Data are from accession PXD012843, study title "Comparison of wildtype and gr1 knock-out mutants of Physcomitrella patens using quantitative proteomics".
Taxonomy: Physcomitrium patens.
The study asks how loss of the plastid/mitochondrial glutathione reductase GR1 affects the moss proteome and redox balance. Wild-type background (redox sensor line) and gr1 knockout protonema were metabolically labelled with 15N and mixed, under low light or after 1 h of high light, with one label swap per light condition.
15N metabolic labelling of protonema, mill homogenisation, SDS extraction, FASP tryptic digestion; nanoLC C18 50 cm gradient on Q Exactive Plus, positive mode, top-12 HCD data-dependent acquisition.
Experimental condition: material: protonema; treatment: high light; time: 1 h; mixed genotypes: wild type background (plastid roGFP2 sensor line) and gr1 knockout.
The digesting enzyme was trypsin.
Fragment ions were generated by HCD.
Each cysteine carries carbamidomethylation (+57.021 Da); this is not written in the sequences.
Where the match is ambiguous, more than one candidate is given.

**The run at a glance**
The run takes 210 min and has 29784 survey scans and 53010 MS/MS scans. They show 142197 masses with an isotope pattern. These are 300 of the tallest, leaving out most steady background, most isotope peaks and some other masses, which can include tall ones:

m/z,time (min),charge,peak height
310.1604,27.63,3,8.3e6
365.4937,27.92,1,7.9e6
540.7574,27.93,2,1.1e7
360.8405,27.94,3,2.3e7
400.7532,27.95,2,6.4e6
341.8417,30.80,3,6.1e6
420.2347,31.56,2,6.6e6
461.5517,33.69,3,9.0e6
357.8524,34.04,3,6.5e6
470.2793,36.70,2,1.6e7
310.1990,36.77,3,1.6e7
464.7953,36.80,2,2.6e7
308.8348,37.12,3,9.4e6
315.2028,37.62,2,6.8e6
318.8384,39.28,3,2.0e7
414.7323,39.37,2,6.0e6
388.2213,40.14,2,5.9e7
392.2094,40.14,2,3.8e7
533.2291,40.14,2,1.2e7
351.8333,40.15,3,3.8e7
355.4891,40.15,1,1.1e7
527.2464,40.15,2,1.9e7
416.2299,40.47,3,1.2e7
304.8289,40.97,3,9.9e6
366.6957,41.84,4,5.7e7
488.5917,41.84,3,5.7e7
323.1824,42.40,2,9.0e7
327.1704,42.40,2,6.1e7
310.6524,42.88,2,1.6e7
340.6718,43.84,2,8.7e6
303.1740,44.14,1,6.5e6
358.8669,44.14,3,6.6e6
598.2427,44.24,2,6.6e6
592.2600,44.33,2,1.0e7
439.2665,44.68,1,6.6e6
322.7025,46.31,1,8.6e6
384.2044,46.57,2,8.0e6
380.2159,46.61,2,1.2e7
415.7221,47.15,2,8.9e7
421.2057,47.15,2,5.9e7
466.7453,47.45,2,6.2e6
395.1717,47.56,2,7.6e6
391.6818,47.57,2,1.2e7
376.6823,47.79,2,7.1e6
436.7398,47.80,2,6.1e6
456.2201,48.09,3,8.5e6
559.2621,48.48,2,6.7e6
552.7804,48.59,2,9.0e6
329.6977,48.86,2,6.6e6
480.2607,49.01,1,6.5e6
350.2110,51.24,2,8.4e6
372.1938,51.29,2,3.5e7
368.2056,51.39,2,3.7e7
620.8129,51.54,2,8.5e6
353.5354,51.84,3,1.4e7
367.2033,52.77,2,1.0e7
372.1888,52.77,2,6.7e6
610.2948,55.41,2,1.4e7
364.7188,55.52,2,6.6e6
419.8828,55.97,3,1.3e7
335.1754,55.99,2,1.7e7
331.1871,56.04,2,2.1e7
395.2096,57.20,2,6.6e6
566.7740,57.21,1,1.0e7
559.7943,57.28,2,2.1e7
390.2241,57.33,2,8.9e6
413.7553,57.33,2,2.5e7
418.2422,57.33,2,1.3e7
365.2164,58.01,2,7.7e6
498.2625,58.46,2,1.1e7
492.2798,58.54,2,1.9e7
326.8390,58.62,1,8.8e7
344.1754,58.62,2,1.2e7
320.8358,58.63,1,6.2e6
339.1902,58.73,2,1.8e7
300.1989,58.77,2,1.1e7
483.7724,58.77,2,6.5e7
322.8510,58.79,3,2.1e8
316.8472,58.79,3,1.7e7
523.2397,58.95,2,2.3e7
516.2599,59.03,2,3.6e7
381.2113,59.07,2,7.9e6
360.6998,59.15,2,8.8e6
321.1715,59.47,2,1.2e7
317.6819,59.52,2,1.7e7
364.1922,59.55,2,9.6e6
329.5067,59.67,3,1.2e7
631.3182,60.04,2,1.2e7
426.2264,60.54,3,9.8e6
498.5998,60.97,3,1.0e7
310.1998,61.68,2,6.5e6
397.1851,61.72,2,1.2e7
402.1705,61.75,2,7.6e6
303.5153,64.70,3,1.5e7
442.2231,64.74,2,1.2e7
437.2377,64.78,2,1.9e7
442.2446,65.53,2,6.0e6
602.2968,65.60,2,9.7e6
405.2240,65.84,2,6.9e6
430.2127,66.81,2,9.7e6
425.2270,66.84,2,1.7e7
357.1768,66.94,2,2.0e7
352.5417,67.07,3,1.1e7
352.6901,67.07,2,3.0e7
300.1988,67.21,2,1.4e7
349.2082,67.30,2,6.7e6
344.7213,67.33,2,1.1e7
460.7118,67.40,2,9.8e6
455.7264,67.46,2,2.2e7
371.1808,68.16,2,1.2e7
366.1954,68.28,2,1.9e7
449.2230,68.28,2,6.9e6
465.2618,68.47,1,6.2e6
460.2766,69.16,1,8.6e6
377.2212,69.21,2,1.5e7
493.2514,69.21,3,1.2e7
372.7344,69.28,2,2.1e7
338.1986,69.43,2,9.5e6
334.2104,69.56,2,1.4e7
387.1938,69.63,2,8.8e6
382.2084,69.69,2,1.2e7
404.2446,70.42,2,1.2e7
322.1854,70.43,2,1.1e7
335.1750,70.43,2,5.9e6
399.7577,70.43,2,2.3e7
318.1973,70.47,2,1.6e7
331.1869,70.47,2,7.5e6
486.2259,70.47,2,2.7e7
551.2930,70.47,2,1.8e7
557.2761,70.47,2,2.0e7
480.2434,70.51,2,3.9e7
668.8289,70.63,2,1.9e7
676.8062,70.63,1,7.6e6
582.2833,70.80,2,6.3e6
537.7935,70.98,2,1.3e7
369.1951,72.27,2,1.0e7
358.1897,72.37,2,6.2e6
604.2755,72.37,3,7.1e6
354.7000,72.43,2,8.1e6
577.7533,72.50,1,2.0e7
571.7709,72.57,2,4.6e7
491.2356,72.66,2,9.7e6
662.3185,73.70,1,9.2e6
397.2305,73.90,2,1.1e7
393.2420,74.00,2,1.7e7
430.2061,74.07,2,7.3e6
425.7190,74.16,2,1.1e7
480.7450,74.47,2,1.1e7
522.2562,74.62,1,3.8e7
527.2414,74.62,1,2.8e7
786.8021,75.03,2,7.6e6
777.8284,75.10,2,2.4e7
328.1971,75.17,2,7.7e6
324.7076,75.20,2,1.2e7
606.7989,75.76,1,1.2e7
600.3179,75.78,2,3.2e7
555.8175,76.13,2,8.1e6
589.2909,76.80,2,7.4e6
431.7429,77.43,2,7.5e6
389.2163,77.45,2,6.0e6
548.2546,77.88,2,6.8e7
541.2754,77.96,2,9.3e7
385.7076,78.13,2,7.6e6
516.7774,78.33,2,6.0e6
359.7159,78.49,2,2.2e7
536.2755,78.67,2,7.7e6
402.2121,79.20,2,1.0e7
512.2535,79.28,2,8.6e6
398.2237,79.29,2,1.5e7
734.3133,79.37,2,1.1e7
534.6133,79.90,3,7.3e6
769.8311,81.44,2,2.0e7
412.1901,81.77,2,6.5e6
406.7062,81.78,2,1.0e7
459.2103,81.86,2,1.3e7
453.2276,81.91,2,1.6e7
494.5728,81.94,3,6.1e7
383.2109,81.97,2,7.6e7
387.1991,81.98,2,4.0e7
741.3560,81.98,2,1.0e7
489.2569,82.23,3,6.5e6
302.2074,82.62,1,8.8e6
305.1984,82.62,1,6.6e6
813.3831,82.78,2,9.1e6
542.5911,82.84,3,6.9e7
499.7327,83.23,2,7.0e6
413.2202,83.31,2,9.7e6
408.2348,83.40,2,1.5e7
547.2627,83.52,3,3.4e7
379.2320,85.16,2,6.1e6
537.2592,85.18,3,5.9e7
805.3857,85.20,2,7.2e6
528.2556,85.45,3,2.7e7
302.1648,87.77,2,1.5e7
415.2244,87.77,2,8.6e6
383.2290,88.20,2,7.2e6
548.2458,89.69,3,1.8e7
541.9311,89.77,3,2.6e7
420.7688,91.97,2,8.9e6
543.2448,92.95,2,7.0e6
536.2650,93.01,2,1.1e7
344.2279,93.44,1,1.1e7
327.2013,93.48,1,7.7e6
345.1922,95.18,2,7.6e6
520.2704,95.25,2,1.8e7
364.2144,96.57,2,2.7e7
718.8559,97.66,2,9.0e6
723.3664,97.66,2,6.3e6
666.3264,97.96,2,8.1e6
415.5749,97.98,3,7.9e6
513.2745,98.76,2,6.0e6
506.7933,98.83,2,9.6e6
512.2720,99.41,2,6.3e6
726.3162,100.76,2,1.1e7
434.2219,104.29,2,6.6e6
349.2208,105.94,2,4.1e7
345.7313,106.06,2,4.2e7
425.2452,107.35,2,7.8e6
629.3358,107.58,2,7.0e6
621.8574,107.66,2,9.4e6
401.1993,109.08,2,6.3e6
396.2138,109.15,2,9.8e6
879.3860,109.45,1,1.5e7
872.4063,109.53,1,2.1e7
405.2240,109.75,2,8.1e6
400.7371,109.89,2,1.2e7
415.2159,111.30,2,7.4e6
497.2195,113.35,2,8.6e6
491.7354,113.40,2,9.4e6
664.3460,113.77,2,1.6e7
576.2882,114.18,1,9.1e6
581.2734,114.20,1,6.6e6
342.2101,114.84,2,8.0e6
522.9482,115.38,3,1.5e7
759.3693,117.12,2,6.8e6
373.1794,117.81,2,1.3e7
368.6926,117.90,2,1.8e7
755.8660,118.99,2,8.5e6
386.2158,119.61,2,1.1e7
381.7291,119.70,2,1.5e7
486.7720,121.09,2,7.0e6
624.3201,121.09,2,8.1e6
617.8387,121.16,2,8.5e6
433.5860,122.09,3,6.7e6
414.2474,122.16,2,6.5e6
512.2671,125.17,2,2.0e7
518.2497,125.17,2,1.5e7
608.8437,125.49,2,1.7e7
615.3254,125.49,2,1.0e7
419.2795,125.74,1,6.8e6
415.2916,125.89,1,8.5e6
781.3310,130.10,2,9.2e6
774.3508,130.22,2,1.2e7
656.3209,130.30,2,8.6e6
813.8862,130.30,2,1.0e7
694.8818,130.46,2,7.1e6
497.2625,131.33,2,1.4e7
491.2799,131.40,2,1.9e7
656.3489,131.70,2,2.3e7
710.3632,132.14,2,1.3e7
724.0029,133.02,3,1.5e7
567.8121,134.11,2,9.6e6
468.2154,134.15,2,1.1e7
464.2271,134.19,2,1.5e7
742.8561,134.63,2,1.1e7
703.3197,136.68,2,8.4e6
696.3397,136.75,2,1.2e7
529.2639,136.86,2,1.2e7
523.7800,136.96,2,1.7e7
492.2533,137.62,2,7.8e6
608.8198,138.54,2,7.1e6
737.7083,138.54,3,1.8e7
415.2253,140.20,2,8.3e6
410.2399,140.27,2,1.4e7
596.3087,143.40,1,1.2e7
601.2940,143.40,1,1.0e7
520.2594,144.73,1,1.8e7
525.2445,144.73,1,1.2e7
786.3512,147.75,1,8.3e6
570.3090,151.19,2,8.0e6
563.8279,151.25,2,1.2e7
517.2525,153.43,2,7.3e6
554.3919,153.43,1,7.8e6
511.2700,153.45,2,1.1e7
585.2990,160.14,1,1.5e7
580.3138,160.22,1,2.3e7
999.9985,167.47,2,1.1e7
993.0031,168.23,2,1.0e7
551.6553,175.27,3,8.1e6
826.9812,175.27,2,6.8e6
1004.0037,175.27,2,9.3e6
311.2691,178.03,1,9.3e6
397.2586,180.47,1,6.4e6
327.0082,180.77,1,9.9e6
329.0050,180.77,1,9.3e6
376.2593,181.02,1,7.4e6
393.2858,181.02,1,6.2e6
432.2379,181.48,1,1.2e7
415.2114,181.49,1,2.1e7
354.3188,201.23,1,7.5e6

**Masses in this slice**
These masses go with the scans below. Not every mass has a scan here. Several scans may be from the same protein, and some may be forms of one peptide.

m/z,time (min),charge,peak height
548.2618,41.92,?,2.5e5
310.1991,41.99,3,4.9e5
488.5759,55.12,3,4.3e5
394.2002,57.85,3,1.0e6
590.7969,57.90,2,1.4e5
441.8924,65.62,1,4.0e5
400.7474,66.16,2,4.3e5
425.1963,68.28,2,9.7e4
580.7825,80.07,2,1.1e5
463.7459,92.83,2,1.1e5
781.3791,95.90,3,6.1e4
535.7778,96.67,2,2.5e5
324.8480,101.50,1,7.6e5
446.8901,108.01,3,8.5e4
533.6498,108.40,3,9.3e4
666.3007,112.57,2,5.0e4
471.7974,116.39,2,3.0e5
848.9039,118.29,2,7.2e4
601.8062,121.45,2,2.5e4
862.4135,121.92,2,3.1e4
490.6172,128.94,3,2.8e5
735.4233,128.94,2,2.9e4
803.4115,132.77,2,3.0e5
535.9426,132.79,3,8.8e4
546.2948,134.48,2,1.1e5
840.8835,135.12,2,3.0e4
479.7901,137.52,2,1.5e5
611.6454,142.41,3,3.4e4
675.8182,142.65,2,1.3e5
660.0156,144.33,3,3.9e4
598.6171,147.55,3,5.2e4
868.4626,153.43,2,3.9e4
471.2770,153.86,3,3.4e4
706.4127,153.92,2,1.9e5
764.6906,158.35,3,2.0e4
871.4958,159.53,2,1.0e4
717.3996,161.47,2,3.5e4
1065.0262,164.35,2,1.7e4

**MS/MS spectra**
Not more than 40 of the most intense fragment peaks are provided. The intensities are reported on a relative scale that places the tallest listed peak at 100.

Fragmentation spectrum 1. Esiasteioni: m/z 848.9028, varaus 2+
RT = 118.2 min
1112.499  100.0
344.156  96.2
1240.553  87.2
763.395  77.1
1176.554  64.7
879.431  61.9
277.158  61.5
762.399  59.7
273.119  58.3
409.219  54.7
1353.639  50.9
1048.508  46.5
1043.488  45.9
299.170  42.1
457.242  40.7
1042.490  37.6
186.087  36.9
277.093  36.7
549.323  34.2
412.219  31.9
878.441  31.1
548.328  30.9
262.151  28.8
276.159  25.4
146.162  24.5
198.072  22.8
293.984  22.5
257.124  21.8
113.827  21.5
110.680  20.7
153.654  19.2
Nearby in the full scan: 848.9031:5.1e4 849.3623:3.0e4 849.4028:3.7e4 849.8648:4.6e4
Top candidate: SANALQANM[Oxidation]ELEFSR 90%
Protein: aconitate hydratase (LOC112292402, A0A2K1JEJ8)
Fragment assignments:
mz,ion
257.124,ANA internal
262.151,y2
273.119,b3
299.170,NAL internal
344.156,b4
409.219,y3
457.242,b5
1048.508,y9-CH4SO
1112.499,y9
1176.554,y10-CH4SO
1240.553,y10
1353.639,y11

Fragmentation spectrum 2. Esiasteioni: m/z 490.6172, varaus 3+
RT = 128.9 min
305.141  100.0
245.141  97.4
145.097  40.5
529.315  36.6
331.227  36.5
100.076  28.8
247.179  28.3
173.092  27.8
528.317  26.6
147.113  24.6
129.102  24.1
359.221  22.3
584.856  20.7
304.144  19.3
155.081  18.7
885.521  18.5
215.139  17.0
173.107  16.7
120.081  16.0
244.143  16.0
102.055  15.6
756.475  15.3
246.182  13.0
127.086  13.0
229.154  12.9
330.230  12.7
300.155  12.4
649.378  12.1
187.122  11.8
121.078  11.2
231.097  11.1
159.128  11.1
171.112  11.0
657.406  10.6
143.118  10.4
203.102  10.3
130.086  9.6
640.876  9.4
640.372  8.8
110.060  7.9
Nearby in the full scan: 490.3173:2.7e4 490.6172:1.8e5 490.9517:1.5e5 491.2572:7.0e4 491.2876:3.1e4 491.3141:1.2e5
Top candidate: ATELGLEVKPWVK 99%
Protein: aconitate hydratase (LOC112292402, A0A2K1JEJ8)
Fragment assignments:
mz,ion
102.055,Imm-E
129.102,y1-H2O
130.086,y1-NH3
145.097,a2
147.113,y1
155.081,b2-H2O
173.092,b2
229.154,y2-NH3
246.182,y2
300.155,ELG internal
528.317,y9 2+
529.315,y4
584.856,y10 2+
640.372,y5-NH3
640.876,y11-NH3 2+
649.378,y11 2+
657.406,y5
756.475,y6
885.521,y7

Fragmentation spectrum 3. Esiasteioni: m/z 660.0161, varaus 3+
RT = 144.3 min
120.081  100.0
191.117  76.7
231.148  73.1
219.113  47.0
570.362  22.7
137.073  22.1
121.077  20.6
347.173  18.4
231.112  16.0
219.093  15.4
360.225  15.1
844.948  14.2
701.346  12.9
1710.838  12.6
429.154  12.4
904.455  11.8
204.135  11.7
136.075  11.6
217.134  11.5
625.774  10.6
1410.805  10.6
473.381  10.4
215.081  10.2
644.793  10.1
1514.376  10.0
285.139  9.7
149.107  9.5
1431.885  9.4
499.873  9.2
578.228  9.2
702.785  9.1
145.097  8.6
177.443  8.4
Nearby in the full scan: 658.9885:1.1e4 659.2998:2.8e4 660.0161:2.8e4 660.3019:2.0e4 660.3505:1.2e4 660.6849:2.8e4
Top candidate: AFAGTVNIDFEKDPIGVGK 90%
Protein: aconitate hydratase (LOC112292402, A0A2K1JEJ8)
Fragment assignments:
mz,ion
120.081,Imm-F
191.117,a2
204.135,y2
219.113,b2
347.173,b4
360.225,y4
570.362,y6
844.948,y16 2+

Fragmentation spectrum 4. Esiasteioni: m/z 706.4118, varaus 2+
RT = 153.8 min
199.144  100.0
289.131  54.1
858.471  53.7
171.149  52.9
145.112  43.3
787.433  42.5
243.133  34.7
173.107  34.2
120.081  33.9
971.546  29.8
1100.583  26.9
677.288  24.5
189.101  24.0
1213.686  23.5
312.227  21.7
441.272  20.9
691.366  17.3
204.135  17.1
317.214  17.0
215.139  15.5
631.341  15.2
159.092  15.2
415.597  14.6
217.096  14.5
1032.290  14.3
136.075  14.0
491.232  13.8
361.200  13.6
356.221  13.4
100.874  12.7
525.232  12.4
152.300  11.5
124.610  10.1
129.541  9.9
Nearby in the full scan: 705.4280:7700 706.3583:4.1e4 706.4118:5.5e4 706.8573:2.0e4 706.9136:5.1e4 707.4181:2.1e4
Top candidate: VVLELAGVENALGK 99%
Protein: Small ribosomal subunit protein uS5c (LOC112290440, A0A2K1L6W8)
Fragment assignments:
mz,ion
171.149,a2
199.144,b2
204.135,y2
215.139,LE-CO internal
243.133,LE internal
312.227,b3
317.214,y3
356.221,LEL internal
441.272,b4
631.341,y6
787.433,y8
858.471,y9
971.546,y10
1100.583,y11
1213.686,y12

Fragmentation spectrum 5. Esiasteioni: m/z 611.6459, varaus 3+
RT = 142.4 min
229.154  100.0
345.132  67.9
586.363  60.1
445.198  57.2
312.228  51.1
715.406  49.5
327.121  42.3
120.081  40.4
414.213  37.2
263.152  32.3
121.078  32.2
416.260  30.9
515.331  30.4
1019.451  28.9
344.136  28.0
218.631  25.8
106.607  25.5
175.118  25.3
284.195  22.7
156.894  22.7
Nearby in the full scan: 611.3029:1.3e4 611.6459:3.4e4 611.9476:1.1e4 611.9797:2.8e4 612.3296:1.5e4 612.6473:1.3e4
Top candidate: YHLYSPEEVEAVIQR 99%
Protein: Proteasome subunit alpha type (LOC112294358, A0A7I4BAA2)
Fragment assignments:
mz,ion
175.118,y1
284.195,AVI internal
414.213,b3
416.260,y3
515.331,y4
586.363,y5
715.406,y6
1019.451,b8

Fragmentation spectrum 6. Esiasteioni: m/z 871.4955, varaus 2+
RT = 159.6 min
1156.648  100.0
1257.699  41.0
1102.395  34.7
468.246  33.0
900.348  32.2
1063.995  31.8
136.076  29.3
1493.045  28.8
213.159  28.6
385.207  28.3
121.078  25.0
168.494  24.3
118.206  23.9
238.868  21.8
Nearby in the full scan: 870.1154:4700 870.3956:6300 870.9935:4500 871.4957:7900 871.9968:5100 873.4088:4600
Top candidate: VIDGVTPAVLQETLTGK as its M+1 isotope 90%
Protein: Formamidopyrimidine-DNA glycosylase catalytic domain-containing protein (LOC112276680, A0A2K1IHH8)
Fragment assignments:
mz,ion
213.159,b2
385.207,b4
1156.648,y11
1257.699,y12

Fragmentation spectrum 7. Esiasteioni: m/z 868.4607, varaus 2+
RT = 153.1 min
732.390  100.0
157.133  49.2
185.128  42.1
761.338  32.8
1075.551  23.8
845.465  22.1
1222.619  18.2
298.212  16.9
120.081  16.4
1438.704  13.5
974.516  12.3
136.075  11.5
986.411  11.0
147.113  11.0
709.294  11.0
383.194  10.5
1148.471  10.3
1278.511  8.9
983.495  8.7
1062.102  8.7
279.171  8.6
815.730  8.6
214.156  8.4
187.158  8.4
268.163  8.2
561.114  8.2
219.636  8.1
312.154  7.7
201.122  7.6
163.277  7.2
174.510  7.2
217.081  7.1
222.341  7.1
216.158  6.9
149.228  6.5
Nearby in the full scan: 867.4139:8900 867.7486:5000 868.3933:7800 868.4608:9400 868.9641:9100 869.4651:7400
Top candidate: AILSEFTEIPSSNLSK 99%
Protein: a variant or close relative of AAA+ ATPase domain-containing protein (LOC112289611, A0A2K1JRS8)
Fragment assignments:
mz,ion
120.081,Imm-F
147.113,y1
157.133,a2
185.128,b2
201.122,LS internal
217.081,SE internal
298.212,b3
732.390,y7
845.465,y8
974.516,y9
1075.551,y10
1222.619,y11
1438.704,y13

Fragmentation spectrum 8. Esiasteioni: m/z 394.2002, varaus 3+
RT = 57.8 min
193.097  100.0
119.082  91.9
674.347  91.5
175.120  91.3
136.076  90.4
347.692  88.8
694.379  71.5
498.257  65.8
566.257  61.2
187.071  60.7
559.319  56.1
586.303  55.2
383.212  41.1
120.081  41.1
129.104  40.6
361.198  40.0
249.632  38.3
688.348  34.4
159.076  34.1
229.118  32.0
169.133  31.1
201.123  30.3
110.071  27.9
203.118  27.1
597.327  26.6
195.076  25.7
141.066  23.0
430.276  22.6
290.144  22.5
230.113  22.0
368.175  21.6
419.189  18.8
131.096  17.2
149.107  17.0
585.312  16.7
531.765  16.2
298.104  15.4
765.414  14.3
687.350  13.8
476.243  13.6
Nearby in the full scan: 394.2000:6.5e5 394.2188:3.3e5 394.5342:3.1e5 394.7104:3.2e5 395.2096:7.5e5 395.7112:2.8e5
Top candidate: TQGEAPVHWR 99%
Protein: glycerate dehydrogenase (LOC112272755, A9U188)
Fragment assignments:
mz,ion
110.071,Imm-H
175.120,y1
230.113,b2
249.632,y3 2+
347.692,y5 2+
361.198,y2
383.212,y6 2+
476.243,y8 2+
498.257,y3
566.257,b6-H2O
597.327,y4
694.379,y5
765.414,y6

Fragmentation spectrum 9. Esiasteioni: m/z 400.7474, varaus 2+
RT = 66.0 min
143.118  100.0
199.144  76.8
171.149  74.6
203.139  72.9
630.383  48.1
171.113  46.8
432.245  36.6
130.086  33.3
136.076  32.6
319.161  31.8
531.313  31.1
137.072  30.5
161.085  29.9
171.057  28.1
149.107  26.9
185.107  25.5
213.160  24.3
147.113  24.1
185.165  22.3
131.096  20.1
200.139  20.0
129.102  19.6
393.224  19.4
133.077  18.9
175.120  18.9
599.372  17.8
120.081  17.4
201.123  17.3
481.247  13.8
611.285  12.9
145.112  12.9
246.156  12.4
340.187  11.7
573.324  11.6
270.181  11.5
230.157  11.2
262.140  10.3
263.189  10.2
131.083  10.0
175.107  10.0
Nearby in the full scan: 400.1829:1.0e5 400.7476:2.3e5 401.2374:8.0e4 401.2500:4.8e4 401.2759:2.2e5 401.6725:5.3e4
Top candidate: AVVVIGDK 99%
Protein: Small ribosomal subunit protein uS5c (LOC112290440, A0A2K1L6W8)
Fragment assignments:
mz,ion
129.102,y1-H2O
130.086,y1-NH3
143.118,a2
147.113,y1
171.113,b2
262.140,y2
270.181,b3
319.161,y3
432.245,y4
531.313,y5
630.383,y6

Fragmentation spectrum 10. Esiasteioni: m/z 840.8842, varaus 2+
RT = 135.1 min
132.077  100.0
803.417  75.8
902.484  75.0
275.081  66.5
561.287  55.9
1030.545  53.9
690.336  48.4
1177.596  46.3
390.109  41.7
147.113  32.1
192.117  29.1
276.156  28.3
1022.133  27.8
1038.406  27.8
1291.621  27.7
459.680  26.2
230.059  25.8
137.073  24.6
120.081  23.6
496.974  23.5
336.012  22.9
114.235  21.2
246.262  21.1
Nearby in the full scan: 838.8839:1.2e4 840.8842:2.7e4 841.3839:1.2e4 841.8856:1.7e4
Top candidate: NCDNFQVLEADVEK 99%
Protein: a variant or close relative of aconitate hydratase (LOC112292402, A0A2K1JEJ8)
Fragment assignments:
mz,ion
120.081,Imm-F
147.113,y1
275.081,b2
276.156,y2
390.109,b3
561.287,y5
690.336,y6
803.417,y7
902.484,y8
1030.545,y9

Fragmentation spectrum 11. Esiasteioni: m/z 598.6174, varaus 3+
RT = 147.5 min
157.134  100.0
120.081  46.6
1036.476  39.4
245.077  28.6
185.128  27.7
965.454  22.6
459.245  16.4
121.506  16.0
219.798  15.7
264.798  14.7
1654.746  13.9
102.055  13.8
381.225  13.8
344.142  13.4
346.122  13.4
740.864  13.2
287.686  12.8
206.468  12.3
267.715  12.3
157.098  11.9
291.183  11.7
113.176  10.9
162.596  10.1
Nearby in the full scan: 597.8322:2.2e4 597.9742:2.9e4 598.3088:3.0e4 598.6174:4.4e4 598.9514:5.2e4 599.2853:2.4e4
Top candidate: ALETDEVAEYVDHFR 90%
Protein: NADH:flavin oxidoreductase/NADH oxidase N-terminal domain-containing protein (LOC112277486, A0A2K1IDL9)
Fragment assignments:
mz,ion
102.055,Imm-E
120.081,Imm-F
157.134,a2
185.128,b2
245.077,DE internal
344.142,DEV internal
346.122,ETD internal
459.245,y3
965.454,y7
1036.476,y8

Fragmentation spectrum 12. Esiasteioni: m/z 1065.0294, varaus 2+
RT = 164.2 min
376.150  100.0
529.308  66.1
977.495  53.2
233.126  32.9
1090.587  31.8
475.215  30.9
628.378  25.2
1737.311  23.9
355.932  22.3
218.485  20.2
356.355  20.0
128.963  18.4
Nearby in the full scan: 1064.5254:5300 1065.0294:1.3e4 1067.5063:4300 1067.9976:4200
Top candidate: SAPYDVYNQLSFDVPVGTR as its M+1 isotope 60%
Protein: NADH dehydrogenase [ubiquinone] iron-sulfur protein 2 (nad7, Q9G6N7), if the peptide is right
Fragment assignments:
mz,ion
376.150,PYD internal
529.308,y5
628.378,y6
977.495,y9
1090.587,y10

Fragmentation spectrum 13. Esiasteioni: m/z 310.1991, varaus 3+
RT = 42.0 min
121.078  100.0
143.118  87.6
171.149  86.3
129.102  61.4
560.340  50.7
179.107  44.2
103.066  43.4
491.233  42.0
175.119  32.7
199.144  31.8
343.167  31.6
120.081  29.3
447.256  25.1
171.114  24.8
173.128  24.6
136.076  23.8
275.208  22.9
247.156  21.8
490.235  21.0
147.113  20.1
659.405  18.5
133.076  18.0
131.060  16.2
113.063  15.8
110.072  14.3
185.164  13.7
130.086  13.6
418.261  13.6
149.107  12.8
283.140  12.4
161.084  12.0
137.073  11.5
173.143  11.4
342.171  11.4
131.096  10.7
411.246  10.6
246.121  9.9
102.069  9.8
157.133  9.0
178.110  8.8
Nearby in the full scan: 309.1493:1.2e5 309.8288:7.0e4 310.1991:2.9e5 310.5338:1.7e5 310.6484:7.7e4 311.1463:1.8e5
Relative to scan 9, the neutral mass is about 128.10 Da heavier. The peaks in common include that scan's b2 and y1. Moved by the same mass: that scan's y3 to 447.256 (y4 here), y4 to 560.340 (y5 here), y5 to 659.405 (y6 here).
Top candidate: AVVVIGDKK 99%
Protein: Small ribosomal subunit protein uS5c (LOC112290440, A0A2K1L6W8)
Fragment assignments:
mz,ion
129.102,y1-H2O
130.086,y1-NH3
143.118,a2
147.113,y1
171.114,b2
275.208,y2
447.256,y4
560.340,y5
659.405,y6

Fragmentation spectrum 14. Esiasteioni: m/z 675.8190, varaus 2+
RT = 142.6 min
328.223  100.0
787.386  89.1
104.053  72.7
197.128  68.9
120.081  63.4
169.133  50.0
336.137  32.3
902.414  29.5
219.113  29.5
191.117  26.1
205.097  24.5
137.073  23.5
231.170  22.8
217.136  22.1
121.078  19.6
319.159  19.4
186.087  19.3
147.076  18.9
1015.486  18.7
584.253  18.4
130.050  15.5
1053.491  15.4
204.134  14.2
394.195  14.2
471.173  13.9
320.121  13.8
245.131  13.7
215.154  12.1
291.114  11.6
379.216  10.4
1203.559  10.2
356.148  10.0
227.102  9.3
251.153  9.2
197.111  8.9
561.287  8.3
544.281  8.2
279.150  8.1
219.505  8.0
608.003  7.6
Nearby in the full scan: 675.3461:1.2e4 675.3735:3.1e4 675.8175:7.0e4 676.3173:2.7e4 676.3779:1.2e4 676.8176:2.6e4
Top candidate: FGMLDPEEIDGK 99%
Protein: Peroxiredoxin (LOC112287677, A9RWK3)
Fragment assignments:
mz,ion
104.053,Imm-M
120.081,Imm-F
204.134,y2
205.097,b2
217.136,ML-CO internal
227.102,PE internal
245.131,ML internal
319.159,y3
336.137,b3
356.148,PEE internal
394.195,y7 2+
471.173,DPEE internal
561.287,y5
584.253,PEEID internal
787.386,y7
902.414,y8
1015.486,y9
1203.559,y11

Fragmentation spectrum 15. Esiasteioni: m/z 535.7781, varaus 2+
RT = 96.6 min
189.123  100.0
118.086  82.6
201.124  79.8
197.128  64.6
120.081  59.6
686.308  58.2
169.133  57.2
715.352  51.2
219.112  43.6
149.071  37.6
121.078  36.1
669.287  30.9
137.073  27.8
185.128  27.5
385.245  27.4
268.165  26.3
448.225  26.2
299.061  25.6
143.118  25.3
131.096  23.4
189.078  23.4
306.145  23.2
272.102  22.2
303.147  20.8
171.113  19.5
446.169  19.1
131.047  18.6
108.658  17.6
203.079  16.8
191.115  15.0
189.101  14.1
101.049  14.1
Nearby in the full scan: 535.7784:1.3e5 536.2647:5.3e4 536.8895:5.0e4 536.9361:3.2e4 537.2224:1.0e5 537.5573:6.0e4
Top candidate: VSDNQAAPVAV 80%
Protein: AAA+ ATPase domain-containing protein (LOC112289611, A0A2K1JRS8), if the peptide is right
Fragment assignments:
mz,ion
118.086,y1
171.113,y2-H2O
189.123,y2
268.165,APV internal
385.245,y4
669.287,b7-NH3
686.308,b7

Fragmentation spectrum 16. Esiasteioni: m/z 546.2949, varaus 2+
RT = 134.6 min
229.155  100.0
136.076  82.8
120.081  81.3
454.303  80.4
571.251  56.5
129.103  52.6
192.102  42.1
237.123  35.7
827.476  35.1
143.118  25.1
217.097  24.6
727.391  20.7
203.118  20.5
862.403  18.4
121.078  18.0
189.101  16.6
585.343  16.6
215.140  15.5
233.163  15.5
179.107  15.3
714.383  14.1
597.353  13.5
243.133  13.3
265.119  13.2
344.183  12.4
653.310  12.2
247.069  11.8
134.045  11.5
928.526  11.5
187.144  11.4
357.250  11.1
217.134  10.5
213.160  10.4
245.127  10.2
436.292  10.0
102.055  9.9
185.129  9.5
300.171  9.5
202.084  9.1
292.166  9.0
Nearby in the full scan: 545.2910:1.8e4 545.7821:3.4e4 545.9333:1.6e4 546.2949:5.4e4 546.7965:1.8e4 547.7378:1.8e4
Top candidate: YTIEMPPLK 99%
Protein: aconitate hydratase (LOC112292402, A0A2K1JEJ8)
Fragment assignments:
mz,ion
102.055,Imm-E
129.103,y1-H2O
136.076,Imm-Y
237.123,a2
265.119,b2
344.183,TIE internal
357.250,y3
436.292,y4-H2O
454.303,y4
585.343,y5
714.383,y6
827.476,y7
928.526,y8

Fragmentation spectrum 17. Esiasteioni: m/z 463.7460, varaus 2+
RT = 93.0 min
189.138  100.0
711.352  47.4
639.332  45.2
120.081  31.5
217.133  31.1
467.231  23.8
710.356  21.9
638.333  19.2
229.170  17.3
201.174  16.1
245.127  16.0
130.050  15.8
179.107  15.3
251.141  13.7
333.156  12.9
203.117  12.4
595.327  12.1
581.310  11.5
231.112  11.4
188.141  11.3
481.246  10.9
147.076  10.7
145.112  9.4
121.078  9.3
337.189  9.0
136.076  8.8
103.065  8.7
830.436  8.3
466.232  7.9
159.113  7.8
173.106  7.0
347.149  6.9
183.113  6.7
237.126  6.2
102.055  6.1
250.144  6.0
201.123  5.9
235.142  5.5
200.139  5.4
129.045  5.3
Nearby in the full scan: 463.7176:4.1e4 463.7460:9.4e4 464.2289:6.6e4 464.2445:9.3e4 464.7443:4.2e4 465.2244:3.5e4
Top candidate: none found

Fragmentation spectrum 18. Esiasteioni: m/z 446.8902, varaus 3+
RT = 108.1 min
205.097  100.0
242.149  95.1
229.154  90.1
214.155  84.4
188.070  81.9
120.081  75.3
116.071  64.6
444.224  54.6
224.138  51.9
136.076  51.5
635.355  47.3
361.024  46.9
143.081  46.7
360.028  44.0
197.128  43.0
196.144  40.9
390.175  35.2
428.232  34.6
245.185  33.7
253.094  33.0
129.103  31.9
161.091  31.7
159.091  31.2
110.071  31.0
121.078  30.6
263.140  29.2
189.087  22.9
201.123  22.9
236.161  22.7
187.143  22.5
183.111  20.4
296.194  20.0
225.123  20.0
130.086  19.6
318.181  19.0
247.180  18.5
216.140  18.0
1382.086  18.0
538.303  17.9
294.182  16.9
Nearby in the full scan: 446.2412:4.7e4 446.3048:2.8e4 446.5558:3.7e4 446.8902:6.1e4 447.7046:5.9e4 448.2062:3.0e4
Top candidate: STYVHDPPFFK as its M+1 isotope 99%
Protein: a variant or close relative of aconitate hydratase (LOC112292402, A0A2K1JEJ8)
Fragment assignments:
mz,ion
110.071,Imm-H
120.081,Imm-F
129.103,y1-H2O
130.086,y1-NH3
136.076,Imm-Y
161.091,a2
189.087,b2
294.182,y2
318.181,y5 2+
444.224,y7 2+
538.303,y4
635.355,y5

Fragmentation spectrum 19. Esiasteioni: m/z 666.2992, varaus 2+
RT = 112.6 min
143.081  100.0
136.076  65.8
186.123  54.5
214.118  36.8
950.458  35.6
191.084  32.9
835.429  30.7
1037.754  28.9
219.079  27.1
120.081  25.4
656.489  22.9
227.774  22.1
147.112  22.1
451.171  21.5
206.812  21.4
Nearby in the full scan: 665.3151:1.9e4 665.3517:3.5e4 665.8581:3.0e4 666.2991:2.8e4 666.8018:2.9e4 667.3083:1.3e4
Top candidate: SMYDQFGEAGVK 85%
Protein: Uncharacterized protein (LOC112275213, A0A2K1IP88)
Fragment assignments:
mz,ion
120.081,Imm-F
136.076,Imm-Y
147.112,y1
191.084,a2
219.079,b2
835.429,y8
950.458,y9

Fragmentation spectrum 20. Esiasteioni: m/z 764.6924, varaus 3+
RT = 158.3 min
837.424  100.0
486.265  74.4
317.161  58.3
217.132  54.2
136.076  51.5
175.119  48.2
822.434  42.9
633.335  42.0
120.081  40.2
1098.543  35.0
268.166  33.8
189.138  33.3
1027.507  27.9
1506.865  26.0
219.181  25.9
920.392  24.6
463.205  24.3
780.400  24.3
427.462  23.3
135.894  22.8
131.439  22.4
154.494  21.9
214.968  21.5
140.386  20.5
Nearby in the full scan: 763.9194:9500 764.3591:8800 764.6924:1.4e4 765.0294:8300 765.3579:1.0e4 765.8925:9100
Top candidate: ATIANMSPEYGATM[Oxidation]GFFPVDR as its M+1 isotope 60%; or ATIANM[Oxidation]SPEYGATMGFFPVDR as its M+1 isotope 30%
The doubt is over which residue is modified.
Protein: aconitate hydratase (LOC112292402, A0A2K1JEJ8)
Fragment assignments (first sequence):
mz,ion
120.081,Imm-F
136.076,Imm-Y
175.119,y1
268.166,b3-H2O
486.265,y4
633.335,y5
780.400,y6
837.424,y7

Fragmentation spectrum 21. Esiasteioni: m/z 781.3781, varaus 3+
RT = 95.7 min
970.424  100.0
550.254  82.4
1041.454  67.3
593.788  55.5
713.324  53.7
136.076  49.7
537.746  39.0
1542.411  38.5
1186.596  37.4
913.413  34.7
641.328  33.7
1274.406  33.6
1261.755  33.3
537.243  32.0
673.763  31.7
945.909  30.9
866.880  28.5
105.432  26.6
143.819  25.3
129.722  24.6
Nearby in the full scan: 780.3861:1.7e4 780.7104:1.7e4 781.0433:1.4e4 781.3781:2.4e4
Top candidate: YKEEGHDTIILAGAEYGSGSSR as its M+2 isotope 90%
Protein: aconitate hydratase (LOC112292402, A0A2K1JEJ8)
Fragment assignments:
mz,ion
136.076,Imm-Y
537.243,b9 2+
537.746,b9 2+ isotope
550.254,b4
593.788,b10 2+
641.328,b11-H2O 2+
713.324,y7
913.413,y9
970.424,y10
1041.454,y11
1186.596,b10

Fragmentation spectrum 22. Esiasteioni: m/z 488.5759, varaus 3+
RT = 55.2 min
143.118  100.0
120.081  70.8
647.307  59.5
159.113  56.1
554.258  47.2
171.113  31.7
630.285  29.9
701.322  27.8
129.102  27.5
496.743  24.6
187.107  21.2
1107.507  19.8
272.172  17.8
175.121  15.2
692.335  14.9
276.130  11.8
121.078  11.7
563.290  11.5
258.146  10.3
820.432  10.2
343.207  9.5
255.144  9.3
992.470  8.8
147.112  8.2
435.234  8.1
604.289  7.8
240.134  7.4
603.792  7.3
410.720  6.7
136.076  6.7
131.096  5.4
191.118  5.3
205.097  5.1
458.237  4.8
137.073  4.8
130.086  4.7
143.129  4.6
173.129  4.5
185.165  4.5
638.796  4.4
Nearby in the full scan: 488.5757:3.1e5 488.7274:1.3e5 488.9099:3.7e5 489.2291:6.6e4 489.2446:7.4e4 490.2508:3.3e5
Top candidate: AVSVDGDKEQYPR 99%
Protein: Formamidopyrimidine-DNA glycosylase catalytic domain-containing protein (LOC112276680, A0A2K1IHH8)
Fragment assignments:
mz,ion
136.076,Imm-Y
143.118,a2
159.113,VS-CO internal
171.113,b2
175.121,y1
187.107,VS internal
240.134,b3-H2O
255.144,y2-NH3
258.146,b3
272.172,y2
410.720,y6 2+
435.234,y3
496.743,y8 2+
554.258,y9 2+
563.290,y4
603.792,y10 2+
604.289,y10 2+ isotope
638.796,y11-NH3 2+
647.307,y11 2+
692.335,y5
820.432,y6
1107.507,y9

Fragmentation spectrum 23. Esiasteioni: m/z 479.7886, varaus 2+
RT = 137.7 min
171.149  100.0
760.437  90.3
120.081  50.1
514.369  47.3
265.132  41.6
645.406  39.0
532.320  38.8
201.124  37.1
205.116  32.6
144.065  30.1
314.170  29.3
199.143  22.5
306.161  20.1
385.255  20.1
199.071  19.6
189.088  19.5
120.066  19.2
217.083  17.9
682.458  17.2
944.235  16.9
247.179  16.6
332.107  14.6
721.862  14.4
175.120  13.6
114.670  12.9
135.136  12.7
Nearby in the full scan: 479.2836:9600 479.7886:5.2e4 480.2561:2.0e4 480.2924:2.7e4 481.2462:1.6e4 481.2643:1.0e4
Top candidate: VVDIFIPR 99%
Protein: RRM domain-containing protein (LOC112285073, A0A2K1KAV8)
Fragment assignments:
mz,ion
120.081,Imm-F
171.149,a2
175.120,y1
199.143,b2
314.170,b3
385.255,y3
532.320,y4
645.406,y5
760.437,y6

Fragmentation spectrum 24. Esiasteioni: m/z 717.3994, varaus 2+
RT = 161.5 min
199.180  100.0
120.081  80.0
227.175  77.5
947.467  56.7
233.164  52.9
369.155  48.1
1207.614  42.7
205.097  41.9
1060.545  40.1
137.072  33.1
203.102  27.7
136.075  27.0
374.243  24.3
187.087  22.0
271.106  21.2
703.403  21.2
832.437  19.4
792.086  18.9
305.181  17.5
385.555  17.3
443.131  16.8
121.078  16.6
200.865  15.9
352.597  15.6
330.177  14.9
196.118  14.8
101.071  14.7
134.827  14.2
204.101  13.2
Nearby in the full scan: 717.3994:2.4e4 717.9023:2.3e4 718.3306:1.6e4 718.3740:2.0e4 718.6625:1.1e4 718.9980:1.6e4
Top candidate: IIFIDEVDAIGTK 99%
Protein: AAA+ ATPase domain-containing protein (LOC112282892, A0A2K1KKM5)
Fragment assignments:
mz,ion
120.081,Imm-F
199.180,a2
227.175,b2
305.181,y3
374.243,b3
703.403,y7
832.437,y8
947.467,y9
1060.545,y10
1207.614,y11

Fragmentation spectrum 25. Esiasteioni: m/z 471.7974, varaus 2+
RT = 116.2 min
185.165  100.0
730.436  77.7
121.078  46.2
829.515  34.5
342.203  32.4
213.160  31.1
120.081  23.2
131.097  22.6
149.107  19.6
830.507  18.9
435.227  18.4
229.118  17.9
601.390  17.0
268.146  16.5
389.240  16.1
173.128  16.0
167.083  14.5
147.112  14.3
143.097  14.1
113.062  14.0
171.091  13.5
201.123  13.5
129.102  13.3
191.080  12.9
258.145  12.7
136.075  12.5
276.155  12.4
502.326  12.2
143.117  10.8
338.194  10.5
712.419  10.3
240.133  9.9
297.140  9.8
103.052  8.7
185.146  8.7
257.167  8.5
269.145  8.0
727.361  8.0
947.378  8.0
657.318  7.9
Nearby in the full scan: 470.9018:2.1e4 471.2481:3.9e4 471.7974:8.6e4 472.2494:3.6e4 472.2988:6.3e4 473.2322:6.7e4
Top candidate: IVEVLLEK 99%
Protein: AAA+ ATPase domain-containing protein (LOC112289611, A0A2K1JRS8)
Fragment assignments:
mz,ion
129.102,y1-H2O
147.112,y1
185.165,a2
201.123,VE-CO internal
213.160,b2
229.118,VE internal
258.145,y2-H2O
276.155,y2
342.203,b3
389.240,y3
502.326,y4
601.390,y5
712.419,y6-H2O
730.436,y6
829.515,y7

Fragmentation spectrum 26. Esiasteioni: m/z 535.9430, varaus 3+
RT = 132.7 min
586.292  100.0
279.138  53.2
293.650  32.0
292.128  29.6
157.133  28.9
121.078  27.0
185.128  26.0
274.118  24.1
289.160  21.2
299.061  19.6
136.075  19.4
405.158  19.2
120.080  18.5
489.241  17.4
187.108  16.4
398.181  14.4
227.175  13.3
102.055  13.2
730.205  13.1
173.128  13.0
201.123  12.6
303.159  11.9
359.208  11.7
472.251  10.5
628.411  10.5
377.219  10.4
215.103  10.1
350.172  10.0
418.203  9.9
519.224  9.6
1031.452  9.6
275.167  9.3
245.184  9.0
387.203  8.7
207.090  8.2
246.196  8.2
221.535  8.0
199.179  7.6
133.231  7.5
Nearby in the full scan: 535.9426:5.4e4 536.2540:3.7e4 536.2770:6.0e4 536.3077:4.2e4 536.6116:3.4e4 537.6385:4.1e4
Top candidate: AILSEYTEIPAENR 90%
Protein: AAA+ ATPase domain-containing protein (LOC112289611, A0A2K1JRS8)
Fragment assignments:
mz,ion
102.055,Imm-E
136.075,Imm-Y
157.133,a2
185.128,b2
289.160,y2
293.650,y5 2+
418.203,y3
489.241,y4
586.292,y5

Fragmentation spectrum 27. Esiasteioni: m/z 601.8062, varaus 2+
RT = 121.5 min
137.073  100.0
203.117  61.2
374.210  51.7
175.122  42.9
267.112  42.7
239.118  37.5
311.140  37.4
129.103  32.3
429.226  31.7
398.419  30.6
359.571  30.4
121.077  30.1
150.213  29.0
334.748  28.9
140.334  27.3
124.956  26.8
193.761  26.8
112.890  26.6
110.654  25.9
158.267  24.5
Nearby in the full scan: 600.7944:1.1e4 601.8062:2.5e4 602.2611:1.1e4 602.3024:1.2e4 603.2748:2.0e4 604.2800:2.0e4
Top candidate: no reliable match

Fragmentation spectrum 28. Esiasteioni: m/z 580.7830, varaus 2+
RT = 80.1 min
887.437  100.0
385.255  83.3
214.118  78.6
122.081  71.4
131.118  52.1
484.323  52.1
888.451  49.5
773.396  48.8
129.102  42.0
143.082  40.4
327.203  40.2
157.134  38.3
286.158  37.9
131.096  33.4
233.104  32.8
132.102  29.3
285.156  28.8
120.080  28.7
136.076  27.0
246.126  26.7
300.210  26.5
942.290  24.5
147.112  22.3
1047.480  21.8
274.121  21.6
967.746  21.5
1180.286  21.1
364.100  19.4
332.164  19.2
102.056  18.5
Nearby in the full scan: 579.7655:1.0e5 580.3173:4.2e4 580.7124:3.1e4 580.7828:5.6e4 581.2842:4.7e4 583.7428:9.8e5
Top candidate: LCNCEVPLR 99%
Protein: NADH dehydrogenase [ubiquinone] iron-sulfur protein 2 (nad7, Q9G6N7)
Fragment assignments:
mz,ion
102.056,Imm-E
246.126,a2
274.121,b2
385.255,y3
484.323,y4
773.396,y6
887.437,y7

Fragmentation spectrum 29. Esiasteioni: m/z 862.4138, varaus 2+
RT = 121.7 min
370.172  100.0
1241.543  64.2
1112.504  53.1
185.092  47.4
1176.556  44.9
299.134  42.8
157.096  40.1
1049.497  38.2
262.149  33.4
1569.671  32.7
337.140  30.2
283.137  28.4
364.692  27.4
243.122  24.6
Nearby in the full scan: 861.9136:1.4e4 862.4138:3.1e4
Top candidate: SPNALQANM[Oxidation]ELEFSR as its M+1 isotope 75%; or SPNALQ[Deamidated]ANM[Oxidation]ELEFSR 10%
The 1 Da shift has two readings: isotope or deamidation.
Protein: a variant or close relative of aconitate hydratase (LOC112292402, A0A2K1JEJ8)
Fragment assignments (first sequence):
mz,ion
157.096,a2
185.092,b2
262.149,y2
299.134,b3
370.172,b4
1112.504,y9
1176.556,y10-CH4SO

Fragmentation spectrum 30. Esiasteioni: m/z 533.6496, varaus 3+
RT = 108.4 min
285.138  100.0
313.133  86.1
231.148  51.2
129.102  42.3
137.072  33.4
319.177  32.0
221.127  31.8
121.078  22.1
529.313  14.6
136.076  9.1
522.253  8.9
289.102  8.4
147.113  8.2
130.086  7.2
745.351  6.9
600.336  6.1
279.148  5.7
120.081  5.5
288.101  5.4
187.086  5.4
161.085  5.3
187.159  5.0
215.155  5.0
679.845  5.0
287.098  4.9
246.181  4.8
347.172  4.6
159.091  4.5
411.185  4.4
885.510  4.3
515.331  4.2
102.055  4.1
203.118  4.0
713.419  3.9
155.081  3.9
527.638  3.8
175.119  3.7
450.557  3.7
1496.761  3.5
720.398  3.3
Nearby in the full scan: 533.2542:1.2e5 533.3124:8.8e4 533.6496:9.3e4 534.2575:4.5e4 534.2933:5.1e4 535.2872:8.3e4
Top candidate: KATELGLEVKPWVK as its M+1 isotope 90%
Protein: aconitate hydratase (LOC112292402, A0A2K1JEJ8)
Fragment assignments:
mz,ion
102.055,Imm-E
129.102,y1-H2O
130.086,y1-NH3
147.113,y1
159.091,Imm-W
246.181,y2
527.638,precursor-NH3 3+
529.313,y4
600.336,b6
713.419,b7

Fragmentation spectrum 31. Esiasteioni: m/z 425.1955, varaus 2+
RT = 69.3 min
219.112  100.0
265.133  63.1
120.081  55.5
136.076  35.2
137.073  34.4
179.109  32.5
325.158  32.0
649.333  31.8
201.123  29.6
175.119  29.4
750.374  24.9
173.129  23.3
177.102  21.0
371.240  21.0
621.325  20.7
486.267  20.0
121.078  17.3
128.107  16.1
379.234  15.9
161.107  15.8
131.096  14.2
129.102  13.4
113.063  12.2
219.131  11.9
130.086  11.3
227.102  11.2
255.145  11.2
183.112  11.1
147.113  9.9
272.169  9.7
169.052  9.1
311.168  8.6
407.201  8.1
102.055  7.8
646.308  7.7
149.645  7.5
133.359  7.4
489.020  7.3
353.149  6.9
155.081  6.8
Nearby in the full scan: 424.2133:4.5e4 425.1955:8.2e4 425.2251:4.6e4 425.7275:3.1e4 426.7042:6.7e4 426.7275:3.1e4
Top candidate: no peptide assigned

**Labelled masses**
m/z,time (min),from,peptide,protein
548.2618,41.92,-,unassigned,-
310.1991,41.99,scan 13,AVVVIGDKK,Small ribosomal subunit protein uS5c (A0A2K1L6W8)
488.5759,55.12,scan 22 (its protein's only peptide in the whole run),AVSVDGDKEQYPR,Formamidopyrimidine-DNA glycosylase catalytic domain-containing protein (A0A2K1IHH8) (rests on one peptide)
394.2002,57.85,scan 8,TQGEAPVHWR,glycerate dehydrogenase (A9U188)
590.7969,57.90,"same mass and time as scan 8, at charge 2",TQGEAPVHWR,glycerate dehydrogenase (A9U188)
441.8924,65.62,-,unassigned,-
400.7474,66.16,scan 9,AVVVIGDK,Small ribosomal subunit protein uS5c (A0A2K1L6W8)
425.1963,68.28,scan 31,unassigned,-
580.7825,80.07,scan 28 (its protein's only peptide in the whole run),LCNCEVPLR,nad7 (rests on one peptide)
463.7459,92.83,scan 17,unassigned,-
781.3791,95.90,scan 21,YKEEGHDTIILAGAEYGSGSSR as its M+2 isotope,aconitate hydratase (A0A2K1JEJ8)
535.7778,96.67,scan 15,VSDNQAAPVAV (uncertain),"AAA+ ATPase domain-containing protein (A0A2K1JRS8), if the peptide is right"
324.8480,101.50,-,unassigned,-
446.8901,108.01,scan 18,STYVHDPPFFK as its M+1 isotope,a variant or close relative of aconitate hydratase (A0A2K1JEJ8)
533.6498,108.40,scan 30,KATELGLEVKPWVK as its M+1 isotope,aconitate hydratase (A0A2K1JEJ8)
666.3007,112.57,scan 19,SMYDQFGEAGVK,Uncharacterized protein (A0A2K1IP88)
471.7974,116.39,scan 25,IVEVLLEK,AAA+ ATPase domain-containing protein (A0A2K1JRS8)
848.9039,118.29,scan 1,SANALQANM[Oxidation]ELEFSR,aconitate hydratase (A0A2K1JEJ8)
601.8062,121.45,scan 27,unassigned,-
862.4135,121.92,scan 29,SPNALQANM[Oxidation]ELEFSR as its M+1 isotope (uncertain),a variant or close relative of aconitate hydratase (A0A2K1JEJ8)
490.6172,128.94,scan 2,ATELGLEVKPWVK,aconitate hydratase (A0A2K1JEJ8)
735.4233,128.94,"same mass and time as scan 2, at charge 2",ATELGLEVKPWVK,aconitate hydratase (A0A2K1JEJ8)
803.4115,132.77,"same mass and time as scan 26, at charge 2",AILSEYTEIPAENR,AAA+ ATPase domain-containing protein (A0A2K1JRS8)
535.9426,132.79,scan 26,AILSEYTEIPAENR,AAA+ ATPase domain-containing protein (A0A2K1JRS8)
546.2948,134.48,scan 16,YTIEMPPLK,aconitate hydratase (A0A2K1JEJ8)
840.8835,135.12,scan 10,NCDNFQVLEADVEK,a variant or close relative of aconitate hydratase (A0A2K1JEJ8)
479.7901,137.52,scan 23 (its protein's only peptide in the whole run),VVDIFIPR,RRM domain-containing protein (A0A2K1KAV8) (rests on one peptide)
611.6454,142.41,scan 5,YHLYSPEEVEAVIQR,Proteasome subunit alpha type (A0A7I4BAA2)
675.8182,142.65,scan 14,FGMLDPEEIDGK,Peroxiredoxin (A9RWK3)
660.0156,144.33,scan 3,AFAGTVNIDFEKDPIGVGK,aconitate hydratase (A0A2K1JEJ8)
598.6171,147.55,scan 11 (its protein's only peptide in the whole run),ALETDEVAEYVDHFR,NADH:flavin oxidoreductase/NADH oxidase N-terminal domain-containing protein (A0A2K1IDL9) (rests on one peptide)
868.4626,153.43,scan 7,AILSEFTEIPSSNLSK,a variant or close relative of AAA+ ATPase domain-containing protein (A0A2K1JRS8)
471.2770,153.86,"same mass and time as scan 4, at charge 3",VVLELAGVENALGK,Small ribosomal subunit protein uS5c (A0A2K1L6W8)
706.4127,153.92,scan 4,VVLELAGVENALGK,Small ribosomal subunit protein uS5c (A0A2K1L6W8)
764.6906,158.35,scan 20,ATIANMSPEYGATM[Oxidation]GFFPVDR as its M+1 isotope (site uncertain),aconitate hydratase (A0A2K1JEJ8)
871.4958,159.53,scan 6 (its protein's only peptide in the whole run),VIDGVTPAVLQETLTGK as its M+1 isotope,Formamidopyrimidine-DNA glycosylase catalytic domain-containing protein (A0A2K1IHH8) (rests on one peptide)
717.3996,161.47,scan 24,IIFIDEVDAIGTK,AAA+ ATPase domain-containing protein (A0A2K1KKM5)
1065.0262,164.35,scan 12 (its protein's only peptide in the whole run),SAPYDVYNQLSFDVPVGTR as its M+1 isotope (uncertain),"nad7, if the peptide is right (rests on one peptide)"

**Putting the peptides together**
- Scans 1, 2, 3, 10, 16, 18, 20, 21, 29 and 30: 10 peptides of aconitate hydratase (LOC112292402, A0A2K1JEJ8) or of its close relatives.
- Scans 4, 9 and 13: 3 peptides of Small ribosomal subunit protein uS5c (LOC112290440, A0A2K1L6W8). These scans cover residues 160-168 and 239-252 of its 292 residues.
- Scans 6 and 22: 2 peptides of Formamidopyrimidine-DNA glycosylase catalytic domain-containing protein (LOC112276680, A0A2K1IHH8). These scans cover residues 34-50 and 227-239 of its 518 residues.
- Scans 7, 25 and 26: 3 peptides of AAA+ ATPase domain-containing protein (LOC112289611, A0A2K1JRS8) or of its close relatives. Scan 15 may belong here too.